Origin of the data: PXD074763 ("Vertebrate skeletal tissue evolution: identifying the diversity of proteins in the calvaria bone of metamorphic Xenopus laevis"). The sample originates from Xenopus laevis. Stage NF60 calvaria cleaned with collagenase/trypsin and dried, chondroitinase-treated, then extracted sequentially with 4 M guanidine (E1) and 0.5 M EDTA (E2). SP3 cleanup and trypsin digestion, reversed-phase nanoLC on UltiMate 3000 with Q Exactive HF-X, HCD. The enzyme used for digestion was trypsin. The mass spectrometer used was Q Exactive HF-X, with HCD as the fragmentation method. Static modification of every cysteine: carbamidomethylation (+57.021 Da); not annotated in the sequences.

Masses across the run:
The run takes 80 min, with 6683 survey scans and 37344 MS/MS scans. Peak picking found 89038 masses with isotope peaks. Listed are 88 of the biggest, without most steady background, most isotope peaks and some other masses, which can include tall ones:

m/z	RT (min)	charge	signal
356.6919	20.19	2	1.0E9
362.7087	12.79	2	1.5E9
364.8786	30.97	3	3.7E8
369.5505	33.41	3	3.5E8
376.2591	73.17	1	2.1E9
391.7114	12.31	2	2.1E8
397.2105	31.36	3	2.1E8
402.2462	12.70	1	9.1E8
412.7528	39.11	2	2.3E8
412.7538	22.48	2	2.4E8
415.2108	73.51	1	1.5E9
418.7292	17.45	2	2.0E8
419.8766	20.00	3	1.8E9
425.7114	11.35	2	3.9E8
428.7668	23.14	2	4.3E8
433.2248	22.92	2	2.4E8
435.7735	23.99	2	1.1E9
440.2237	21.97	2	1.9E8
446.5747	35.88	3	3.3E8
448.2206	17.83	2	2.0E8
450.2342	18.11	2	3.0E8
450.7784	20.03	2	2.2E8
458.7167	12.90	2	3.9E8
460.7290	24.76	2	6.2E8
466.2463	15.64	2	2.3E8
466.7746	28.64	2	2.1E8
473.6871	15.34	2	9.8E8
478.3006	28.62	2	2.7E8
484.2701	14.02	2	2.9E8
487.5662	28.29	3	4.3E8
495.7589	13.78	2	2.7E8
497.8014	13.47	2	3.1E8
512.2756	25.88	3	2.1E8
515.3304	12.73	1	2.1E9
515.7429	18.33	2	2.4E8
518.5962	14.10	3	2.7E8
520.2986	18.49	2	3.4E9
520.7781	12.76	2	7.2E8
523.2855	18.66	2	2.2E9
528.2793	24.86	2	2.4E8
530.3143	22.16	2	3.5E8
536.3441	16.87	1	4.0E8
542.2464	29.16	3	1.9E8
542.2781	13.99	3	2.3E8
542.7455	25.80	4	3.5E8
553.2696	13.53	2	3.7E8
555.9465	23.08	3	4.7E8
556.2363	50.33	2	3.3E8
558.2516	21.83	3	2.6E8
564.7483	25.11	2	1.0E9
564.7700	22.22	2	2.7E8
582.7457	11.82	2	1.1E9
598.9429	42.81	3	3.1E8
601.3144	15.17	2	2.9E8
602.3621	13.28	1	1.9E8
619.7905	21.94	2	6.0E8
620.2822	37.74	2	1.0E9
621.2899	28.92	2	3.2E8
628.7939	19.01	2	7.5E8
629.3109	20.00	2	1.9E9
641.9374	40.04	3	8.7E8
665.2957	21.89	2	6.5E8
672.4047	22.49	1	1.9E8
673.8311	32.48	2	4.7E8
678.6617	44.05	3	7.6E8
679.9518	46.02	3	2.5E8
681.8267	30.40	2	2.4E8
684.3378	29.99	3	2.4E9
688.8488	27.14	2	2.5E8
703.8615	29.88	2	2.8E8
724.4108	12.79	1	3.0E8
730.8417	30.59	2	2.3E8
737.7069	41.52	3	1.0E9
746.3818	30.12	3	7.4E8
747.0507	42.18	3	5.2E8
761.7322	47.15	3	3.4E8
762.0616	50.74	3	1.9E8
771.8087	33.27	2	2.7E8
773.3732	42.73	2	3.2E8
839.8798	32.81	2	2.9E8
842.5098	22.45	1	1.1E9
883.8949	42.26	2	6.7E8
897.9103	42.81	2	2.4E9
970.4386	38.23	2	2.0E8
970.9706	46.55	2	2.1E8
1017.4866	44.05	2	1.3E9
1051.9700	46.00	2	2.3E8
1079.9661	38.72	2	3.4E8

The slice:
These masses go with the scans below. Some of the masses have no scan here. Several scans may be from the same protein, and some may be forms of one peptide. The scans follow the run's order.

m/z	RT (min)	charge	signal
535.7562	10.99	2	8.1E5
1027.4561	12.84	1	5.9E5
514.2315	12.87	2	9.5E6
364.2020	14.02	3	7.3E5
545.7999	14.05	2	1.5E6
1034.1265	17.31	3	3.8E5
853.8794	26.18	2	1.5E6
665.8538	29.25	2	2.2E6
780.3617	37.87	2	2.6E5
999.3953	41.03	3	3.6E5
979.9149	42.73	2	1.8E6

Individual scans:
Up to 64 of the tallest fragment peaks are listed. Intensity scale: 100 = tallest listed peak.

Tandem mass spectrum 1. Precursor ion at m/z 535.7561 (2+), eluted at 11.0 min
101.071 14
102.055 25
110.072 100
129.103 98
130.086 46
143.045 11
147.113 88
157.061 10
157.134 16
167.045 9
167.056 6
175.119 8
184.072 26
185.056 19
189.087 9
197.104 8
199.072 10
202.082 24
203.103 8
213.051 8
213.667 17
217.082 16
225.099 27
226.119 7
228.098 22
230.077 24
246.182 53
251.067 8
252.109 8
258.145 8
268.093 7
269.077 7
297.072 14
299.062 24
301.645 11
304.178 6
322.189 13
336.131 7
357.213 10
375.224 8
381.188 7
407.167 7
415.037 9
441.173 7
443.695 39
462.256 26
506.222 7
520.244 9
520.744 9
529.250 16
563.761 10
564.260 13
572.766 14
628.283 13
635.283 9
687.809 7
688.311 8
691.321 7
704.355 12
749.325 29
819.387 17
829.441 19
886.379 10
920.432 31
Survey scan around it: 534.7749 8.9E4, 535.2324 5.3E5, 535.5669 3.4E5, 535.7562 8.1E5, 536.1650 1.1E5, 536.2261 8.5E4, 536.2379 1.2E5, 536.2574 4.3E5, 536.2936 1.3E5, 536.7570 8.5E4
Peak assignments: y1 +K = 147.113; y5 = 635.283; y6 +N = 749.325; y7 +H = 886.379; y7++ = 443.695; b3 +ALH = 322.189; y1-H2O = 129.103; y1-NH3 = 130.086; y2-NH3 = 258.145; b3-H2O = 304.178; a2 = 157.134; imm Q = 101.071; imm E = 102.055; imm H = 110.072
Rank 1: ALHNAECQK
Confidence: 98%

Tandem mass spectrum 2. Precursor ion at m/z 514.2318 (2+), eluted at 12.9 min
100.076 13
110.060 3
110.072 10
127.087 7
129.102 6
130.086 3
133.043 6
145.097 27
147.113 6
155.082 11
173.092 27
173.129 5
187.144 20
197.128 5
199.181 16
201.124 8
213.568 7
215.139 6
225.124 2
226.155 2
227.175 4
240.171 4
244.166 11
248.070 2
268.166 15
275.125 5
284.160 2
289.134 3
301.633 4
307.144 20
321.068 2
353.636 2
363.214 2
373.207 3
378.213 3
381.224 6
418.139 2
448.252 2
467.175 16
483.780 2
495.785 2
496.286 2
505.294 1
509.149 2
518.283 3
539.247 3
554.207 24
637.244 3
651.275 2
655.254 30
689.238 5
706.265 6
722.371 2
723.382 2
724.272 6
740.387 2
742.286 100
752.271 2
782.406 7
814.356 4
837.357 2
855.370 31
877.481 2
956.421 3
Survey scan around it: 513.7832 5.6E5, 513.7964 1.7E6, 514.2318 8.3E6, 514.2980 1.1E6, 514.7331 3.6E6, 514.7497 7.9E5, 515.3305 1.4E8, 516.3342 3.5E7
Peak assignments: y1 +K = 147.113; y2 +C = 307.144; y3 +C = 467.175; y4 +S = 554.207; y5 +T = 655.254; y6 +S = 742.286; y7 +I = 855.370; y8 +T = 956.421; b2 +AT = 173.092; b4 +IS = 373.207; y1-H2O = 129.102; y1-NH3 = 130.086; y2-H2O = 289.134; y5-H2O = 637.244; y6-H2O = 724.272; y7-H2O = 837.357; b2-H2O = 155.082; b3-H2O = 268.166; a2 = 145.097; int IS-CO = 173.129; int TI-CO = 187.144; int TI-H2O = 197.128; int IS = 201.124; int TI = 215.139; int SC = 248.070; int CC = 321.068; int TSCC = 509.149; imm C(cam) = 133.043
Rank 1: ATISTSCCK
Confidence: 99%

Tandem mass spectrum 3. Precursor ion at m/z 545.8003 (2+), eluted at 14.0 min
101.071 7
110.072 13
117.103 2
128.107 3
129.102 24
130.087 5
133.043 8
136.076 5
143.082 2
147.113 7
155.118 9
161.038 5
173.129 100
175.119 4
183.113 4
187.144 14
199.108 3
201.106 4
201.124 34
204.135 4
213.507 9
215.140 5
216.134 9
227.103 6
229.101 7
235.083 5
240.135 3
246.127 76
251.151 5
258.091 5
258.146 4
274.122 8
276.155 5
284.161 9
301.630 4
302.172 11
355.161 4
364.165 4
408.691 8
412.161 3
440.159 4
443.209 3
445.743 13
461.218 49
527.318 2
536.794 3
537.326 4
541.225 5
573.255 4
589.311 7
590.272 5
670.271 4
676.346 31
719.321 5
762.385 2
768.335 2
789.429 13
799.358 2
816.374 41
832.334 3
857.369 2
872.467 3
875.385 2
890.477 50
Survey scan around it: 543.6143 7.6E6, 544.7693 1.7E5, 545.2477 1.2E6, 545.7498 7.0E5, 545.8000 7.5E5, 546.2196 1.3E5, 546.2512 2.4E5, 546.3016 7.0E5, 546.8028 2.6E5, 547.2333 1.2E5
Peak assignments: y1 +K = 147.113; y2 +G = 204.135; y3 +C = 364.165; y4 +P = 461.218; y5 +K = 589.311; y6 +S = 676.346; y7 +L = 789.429; y8 +T = 890.477; y8++ = 445.743; b2 +TV = 201.124; b3 +T = 302.172; y1-H2O = 129.102; y1-NH3 = 130.087; y4-H2O = 443.209; y8-H2O = 872.467; b2-H2O = 183.113; b3-H2O = 284.161; a2 = 173.129; precursor-H2O++ = 536.794; int TL-CO = 187.144; int TL = 215.140; int SK = 216.134; int PC = 258.091; imm C(cam) = 133.043
Rank 1: TVTLSKPCGK
Confidence: 99%

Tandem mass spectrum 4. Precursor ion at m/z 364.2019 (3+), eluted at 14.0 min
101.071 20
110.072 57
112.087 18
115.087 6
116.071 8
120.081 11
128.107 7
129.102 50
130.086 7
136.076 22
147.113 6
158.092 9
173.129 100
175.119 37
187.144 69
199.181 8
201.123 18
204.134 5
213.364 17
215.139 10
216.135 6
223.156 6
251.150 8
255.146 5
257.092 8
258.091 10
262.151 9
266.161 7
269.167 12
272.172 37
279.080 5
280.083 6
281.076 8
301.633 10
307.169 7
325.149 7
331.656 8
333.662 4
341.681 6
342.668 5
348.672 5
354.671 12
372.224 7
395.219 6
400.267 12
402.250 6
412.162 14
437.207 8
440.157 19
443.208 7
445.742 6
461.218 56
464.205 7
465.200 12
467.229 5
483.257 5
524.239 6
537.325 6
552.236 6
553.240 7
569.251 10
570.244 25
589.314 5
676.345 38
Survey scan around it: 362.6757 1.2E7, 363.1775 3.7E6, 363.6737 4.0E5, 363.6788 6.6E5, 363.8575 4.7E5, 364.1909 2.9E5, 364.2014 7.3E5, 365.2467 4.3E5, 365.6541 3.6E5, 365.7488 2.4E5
Same neutral mass as scan 3, at another charge and at about the same time. Shared peaks include scan 3's b2, y1, y2, y4, y5, y6 and y8++.
Peak assignments: y1 +K = 147.113; y2 +G = 204.134; y4 +PC = 461.218; y5 +K = 589.314; y6 +S = 676.345; y7++ +L = 395.219; y8++ +T = 445.742; b2 +TV = 201.123; y1-H2O = 129.102; y1-NH3 = 130.086; y4-H2O = 443.208; a2 = 173.129
Rank 1: TVTLSKPCGK
Confidence: 99%

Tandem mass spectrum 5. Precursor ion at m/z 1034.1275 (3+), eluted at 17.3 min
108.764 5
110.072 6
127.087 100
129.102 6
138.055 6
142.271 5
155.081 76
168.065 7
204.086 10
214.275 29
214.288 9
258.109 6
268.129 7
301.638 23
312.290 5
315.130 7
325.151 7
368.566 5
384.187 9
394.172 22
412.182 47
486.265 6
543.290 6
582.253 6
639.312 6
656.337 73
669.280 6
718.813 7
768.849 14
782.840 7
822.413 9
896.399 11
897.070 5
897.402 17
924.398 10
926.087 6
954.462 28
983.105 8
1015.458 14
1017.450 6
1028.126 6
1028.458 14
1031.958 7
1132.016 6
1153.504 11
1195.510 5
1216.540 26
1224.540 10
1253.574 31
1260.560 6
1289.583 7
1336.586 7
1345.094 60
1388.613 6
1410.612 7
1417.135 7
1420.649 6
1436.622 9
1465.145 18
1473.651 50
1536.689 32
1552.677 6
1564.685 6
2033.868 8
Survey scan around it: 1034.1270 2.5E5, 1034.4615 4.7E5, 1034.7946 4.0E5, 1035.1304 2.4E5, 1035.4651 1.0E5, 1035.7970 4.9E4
Peak assignments: y5 = 486.265; y6 +G = 543.290; y7 +P(ox) = 656.337; y10 +P(ox)GQ = 954.462; y13 +P(ox)GE = 1253.574; y16 +PGE = 1536.689; y16++ = 768.849; y21++ = 1031.958; y25++ = 1216.540; y28++ +P(ox)GS = 1345.094; y29++ +S = 1388.613; y30++ +G = 1417.135; y31++ +P(ox) = 1473.651; b2 +GP = 155.081; b3 +P(ox) = 268.129; b4 +G = 325.151; b5 +S = 412.182; b7 +P(ox)G = 582.253; b8 +S = 669.280; b17 = 1564.685; b17++ = 782.840; b20++ +PGE = 924.398; y1-H2O = 129.102; y7-NH3 = 639.312; y8-NH3++ = 384.187; y28-NH3++ = 1336.586; y31-NH3++ = 1465.145; b5-H2O = 394.172; b14-H2O = 1224.540; a2 = 127.087; precursor-H2O+++ = 1028.126; precursor-NH3+++ = 1028.458; int P(ox)GS = 258.109; int GSP(ox)G = 315.130; imm H = 110.072
Rank 1: GPP(ox)GSP(ox)GSP(ox)GAQGFQGHPGEP(ox)GEP(ox)GQP(ox)GPAGNK
Confidence: 40%
Alternative assignments: another sequence or form (prob. 60%)

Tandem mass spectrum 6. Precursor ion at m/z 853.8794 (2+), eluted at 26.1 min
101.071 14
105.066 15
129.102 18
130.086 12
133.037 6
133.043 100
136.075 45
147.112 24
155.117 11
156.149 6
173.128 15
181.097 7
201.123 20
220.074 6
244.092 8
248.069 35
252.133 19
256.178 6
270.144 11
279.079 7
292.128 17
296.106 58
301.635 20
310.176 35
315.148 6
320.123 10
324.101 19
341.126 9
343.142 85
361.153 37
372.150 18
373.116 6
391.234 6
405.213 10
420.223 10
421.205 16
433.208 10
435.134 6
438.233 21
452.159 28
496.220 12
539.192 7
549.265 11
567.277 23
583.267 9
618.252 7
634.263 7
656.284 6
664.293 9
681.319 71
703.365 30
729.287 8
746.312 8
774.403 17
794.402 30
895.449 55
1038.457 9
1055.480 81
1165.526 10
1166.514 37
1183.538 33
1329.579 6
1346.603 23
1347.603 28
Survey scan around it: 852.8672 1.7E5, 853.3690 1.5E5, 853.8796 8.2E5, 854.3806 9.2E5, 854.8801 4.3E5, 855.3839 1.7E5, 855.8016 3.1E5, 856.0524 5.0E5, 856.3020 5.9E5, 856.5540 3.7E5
Peak assignments: y1 +K = 147.112; y2 +Y = 310.176; y3 +Q = 438.233; y4 +E = 567.277; y5 +N = 681.319; y6 +I = 794.402; y7 +T = 895.449; y8 +C = 1055.480; y9 +Q = 1183.538; y10 +Y = 1346.603; b2 +LS = 201.123; b3 +C = 361.153; y1-H2O = 129.102; y1-NH3 = 130.086; y3-H2O = 420.223; y3-NH3 = 421.205; y4-H2O = 549.265; y5-NH3 = 664.293; y8-NH3 = 1038.457; y9-H2O = 1165.526; y9-NH3 = 1166.514; y9-H2O++ = 583.267; y10-NH3 = 1329.579; b3-H2O = 343.142; b5-H2O = 634.263; a2 = 173.128; int SC-CO = 220.074; int NE = 244.092; int SC = 248.069; int YQ = 292.128; int CY-CO = 296.106; int CY = 324.101; int NEQ = 372.150; int CYQ = 452.159; int SCYQ = 539.192; imm Q = 101.071; imm C(cam) = 133.043; imm Y = 136.075; y10 isotope = 1347.603
Rank 1: LSCYQCTINEQYK
Confidence: 99%

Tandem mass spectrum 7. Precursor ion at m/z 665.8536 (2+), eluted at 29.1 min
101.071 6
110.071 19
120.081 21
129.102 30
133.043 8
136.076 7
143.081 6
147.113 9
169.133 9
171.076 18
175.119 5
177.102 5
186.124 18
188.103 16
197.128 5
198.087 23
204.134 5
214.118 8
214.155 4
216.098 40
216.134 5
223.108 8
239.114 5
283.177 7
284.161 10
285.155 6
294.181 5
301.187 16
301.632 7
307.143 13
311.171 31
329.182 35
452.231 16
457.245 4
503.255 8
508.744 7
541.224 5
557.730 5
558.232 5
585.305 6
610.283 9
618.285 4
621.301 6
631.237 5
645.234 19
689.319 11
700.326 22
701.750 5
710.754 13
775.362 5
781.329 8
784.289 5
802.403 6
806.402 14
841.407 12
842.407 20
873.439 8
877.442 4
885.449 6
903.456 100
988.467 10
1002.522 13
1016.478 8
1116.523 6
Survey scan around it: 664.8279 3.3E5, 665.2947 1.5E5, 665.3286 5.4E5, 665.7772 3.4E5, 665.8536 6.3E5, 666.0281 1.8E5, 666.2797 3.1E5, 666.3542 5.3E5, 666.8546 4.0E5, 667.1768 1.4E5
Peak assignments: y1 +K = 147.113; y2 +G = 204.134; y5 +YQN(deam) = 610.283; y7 +PV = 806.402; y8 +P = 903.456; y8++ = 452.231; y9 +V = 1002.522; b2 +NT = 216.098; b3 +I = 329.182; y1-H2O = 129.102; y2-H2O = 186.124; b2-H2O = 198.087; b3-H2O = 311.171; a2 = 188.103; a3 = 301.187; int VP-CO = 169.133; int VP = 197.128; int VPP = 294.181; int PPVY = 457.245; int PPVYQ = 585.305; int PPVYQN(deam) = 700.326; imm Q = 101.071; imm Y = 136.076
Rank 1: NTIVPPVYQN(deam)GK
Confidence: 95%

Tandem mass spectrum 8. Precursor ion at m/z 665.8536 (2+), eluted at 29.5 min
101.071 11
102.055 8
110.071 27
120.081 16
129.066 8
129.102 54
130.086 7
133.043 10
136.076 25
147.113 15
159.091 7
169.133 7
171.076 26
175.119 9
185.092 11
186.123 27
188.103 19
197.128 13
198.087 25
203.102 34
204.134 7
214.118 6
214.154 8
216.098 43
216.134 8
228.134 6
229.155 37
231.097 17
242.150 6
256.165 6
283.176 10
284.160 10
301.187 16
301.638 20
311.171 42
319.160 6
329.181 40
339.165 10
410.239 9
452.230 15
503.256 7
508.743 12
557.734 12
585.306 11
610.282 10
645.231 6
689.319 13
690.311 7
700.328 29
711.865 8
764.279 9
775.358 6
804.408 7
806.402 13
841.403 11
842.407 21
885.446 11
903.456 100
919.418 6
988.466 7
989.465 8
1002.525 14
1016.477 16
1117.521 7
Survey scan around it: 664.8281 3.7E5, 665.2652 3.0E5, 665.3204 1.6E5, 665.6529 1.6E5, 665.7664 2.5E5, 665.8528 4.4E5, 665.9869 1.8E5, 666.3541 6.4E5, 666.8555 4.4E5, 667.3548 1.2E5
The same precursor as scan 7 and at about the same time. Shared peaks include scan 7's b3, y1, y2, y5, y7, y8, y8++ and y9.
Peak assignments: y1 +K = 147.113; y2 +G = 204.134; y3 +N(deam) = 319.160; y5 +YQ = 610.282; y7 +PV = 806.402; y8 +P = 903.456; y8++ = 452.230; y9 +V = 1002.525; b2 +NT = 216.098; b3 +I = 329.181; y1-H2O = 129.102; y1-NH3 = 130.086; y2-H2O = 186.123; b2-H2O = 198.087; b3-H2O = 311.171; b4-H2O = 410.239; a2 = 188.103; a3 = 301.187; int PPVYQ = 585.306; int PPVYQN(deam) = 700.328; imm Q = 101.071; imm Y = 136.076
Rank 1: NTIVPPVYQN(deam)GK
Confidence: 99%

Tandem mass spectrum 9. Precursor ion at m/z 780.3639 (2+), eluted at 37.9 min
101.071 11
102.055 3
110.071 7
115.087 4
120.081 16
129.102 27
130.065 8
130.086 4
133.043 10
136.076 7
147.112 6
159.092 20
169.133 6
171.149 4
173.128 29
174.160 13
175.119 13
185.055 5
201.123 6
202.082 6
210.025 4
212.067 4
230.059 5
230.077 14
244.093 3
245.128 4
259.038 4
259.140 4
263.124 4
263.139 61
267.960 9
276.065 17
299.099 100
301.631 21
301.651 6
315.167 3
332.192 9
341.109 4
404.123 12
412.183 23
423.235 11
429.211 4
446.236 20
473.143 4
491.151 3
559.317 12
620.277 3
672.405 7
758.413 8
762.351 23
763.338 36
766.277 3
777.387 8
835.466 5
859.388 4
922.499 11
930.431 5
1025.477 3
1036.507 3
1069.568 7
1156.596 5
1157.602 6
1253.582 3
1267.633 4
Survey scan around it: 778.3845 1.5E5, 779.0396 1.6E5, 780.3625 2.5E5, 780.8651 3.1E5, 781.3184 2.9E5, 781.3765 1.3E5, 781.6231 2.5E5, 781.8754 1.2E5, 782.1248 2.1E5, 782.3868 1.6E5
Peak assignments: y1 +K = 147.112; y3 +GQ = 332.192; y4 +N = 446.236; y5 +I = 559.317; y6 +L = 672.405; y7 +Y = 835.466; y8 +S = 922.499; y9 +F = 1069.568; y10 +S = 1156.596; b2 +CD = 276.065; b3 +Q = 404.123; b4 +S = 491.151; y1-H2O = 129.102; y1-NH3 = 130.086; y3-NH3 = 315.167; y4-NH3 = 429.211; y11-NH3 = 1267.633; b4-H2O = 473.143; a1 = 133.043; imm Q = 101.071; imm F = 120.081; imm Y = 136.076; y10 isotope = 1157.602
Rank 1: CDQSFSYLINGQK
Confidence: 99%

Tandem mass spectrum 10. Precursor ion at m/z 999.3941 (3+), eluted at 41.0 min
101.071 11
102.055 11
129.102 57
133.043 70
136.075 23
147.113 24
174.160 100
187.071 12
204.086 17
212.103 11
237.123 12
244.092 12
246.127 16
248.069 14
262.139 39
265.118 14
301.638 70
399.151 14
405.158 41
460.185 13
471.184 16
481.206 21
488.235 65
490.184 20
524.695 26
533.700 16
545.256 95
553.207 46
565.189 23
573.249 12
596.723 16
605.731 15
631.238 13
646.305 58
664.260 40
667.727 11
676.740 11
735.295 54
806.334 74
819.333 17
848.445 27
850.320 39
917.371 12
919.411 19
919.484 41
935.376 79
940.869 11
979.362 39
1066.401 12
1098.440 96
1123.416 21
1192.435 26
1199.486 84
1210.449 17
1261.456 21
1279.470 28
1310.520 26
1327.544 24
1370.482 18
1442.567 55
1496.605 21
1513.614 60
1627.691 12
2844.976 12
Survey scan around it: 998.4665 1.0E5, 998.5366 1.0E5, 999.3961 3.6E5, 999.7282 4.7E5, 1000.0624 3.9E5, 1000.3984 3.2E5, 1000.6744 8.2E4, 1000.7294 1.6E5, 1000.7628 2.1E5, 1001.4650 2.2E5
Peak assignments: y1 +K = 147.113; y2 +D = 262.139; y4 +PE = 488.235; y5 +G = 545.256; y6 +T = 646.305; y7 +C = 806.334; y8 +E = 935.376; y9 +Y = 1098.440; y10 +T = 1199.486; y11 +Q = 1327.544; y12 +D = 1442.567; y13 +A = 1513.614; b3 +CPF = 405.158; b4 +C = 565.189; b5 +V = 664.260; b6 +A = 735.295; b7 +D = 850.320; b8 +E = 979.362; b9 +S = 1066.401; b10 +G = 1123.416; b11 +S = 1210.449; b12 +C = 1370.482; y1-H2O = 129.102; y8-H2O = 917.371; y11-NH3 = 1310.520; b11-H2O = 1192.435; a1 = 133.043; int AD = 187.071; int TY-CO = 237.123; int DQ = 244.092; int SC = 248.069; int TY = 265.118; int GPED = 399.151; int CIAD = 460.185; imm Q = 101.071; imm E = 102.055; imm Y = 136.075
Rank 1: CPFCVADESGSCIADQTYECTGPEDK
Confidence: 90%
Alternative assignments: PCFCVADESGSCIADQTYECTGPEDK (prob. 5%)

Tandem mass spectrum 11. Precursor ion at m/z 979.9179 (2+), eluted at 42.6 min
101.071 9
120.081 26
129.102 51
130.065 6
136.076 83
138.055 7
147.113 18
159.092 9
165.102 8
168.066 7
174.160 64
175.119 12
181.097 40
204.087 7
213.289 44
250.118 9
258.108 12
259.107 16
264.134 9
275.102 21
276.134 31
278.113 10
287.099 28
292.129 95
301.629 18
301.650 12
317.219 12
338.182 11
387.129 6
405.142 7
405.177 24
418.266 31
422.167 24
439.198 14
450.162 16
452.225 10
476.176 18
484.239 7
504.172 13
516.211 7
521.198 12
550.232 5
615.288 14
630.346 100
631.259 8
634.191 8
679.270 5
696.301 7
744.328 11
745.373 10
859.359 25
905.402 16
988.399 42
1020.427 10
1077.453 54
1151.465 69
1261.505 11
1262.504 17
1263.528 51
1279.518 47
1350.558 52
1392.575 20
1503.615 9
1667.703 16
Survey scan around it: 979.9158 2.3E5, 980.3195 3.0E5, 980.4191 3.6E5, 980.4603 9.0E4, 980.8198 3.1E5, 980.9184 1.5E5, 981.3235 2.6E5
Peak assignments: y1 +K = 147.113; y3 +GL = 317.219; y4 +T = 418.266; y6 +PD = 630.346; y7 +D = 745.373; y8 +C = 905.402; y9 +D = 1020.427; y10 +G = 1077.453; y11 +W = 1263.528; y12 +E = 1392.575; y14 +FQ = 1667.703; b2 +YQ = 292.129; b3 +F = 439.198; b5 +QE = 696.301; y1-H2O = 129.102; y13-NH3 = 1503.615; b2-NH3 = 275.102; b3-NH3 = 422.167; b4-NH3 = 550.232; b5-NH3 = 679.270; a2 = 264.134; int QE = 258.108; int QF = 276.134; int FQE = 405.177; int PDTGL = 484.239; imm Q = 101.071; imm F = 120.081; imm Y = 136.076; imm W = 159.092
Rank 1: YQFQEWGDCDPDTGLK
Confidence: 99%

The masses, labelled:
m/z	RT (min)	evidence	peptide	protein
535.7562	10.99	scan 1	ALHNAECQK	ptn-a (or a close relative)
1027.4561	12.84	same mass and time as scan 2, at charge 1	ATISTSCCK	Uncharacterized protein LOC108697054 (A0A1L8FNW9)
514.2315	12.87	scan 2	ATISTSCCK	Uncharacterized protein LOC108697054 (A0A1L8FNW9)
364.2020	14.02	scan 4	TVTLSKPCGK	ptn-a (or a close relative)
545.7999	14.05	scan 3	TVTLSKPCGK	ptn-a (or a close relative)
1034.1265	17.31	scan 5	GPP(ox)GSP(ox)GSP(ox)GAQGFQGHPGEP(ox)GEP(ox)GQP(ox)GPAGNK (only a guess)	Fibrillar collagen NC1 domain-containing protein (A0A974HDI8), if the peptide is right
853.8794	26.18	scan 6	LSCYQCTINEQYK	Uncharacterized protein LOC108697054 (A0A1L8FNW9)
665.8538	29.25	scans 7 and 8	NTIVPPVYQN(deam)GK	Uncharacterized protein LOC108697054 (A0A1L8FNW9)
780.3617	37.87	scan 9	CDQSFSYLINGQK	Uncharacterized protein LOC108697054 (A0A1L8FNW9)
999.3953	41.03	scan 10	CPFCVADESGSCIADQTYECTGPEDK	Uncharacterized protein LOC108697054 (A0A1L8FNW9)
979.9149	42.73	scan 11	YQFQEWGDCDPDTGLK	ptn-a

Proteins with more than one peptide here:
- Scans 1, 3, 4 and 11: 3 peptides of Pleiotrophin-A (ptn-a, P48532). These scans cover residues 95-110 and 119-137 of its 161 residues. 2 of the peptides could also come from a close relative.
- Scans 2, 6, 7, 8, 9 and 10: 5 peptides of Uncharacterized protein LOC108697054 (LOC108697054, A0A1L8FNW9). These scans cover residues 21-33, 72-93, 110-135 and 165-176 of its 197 residues.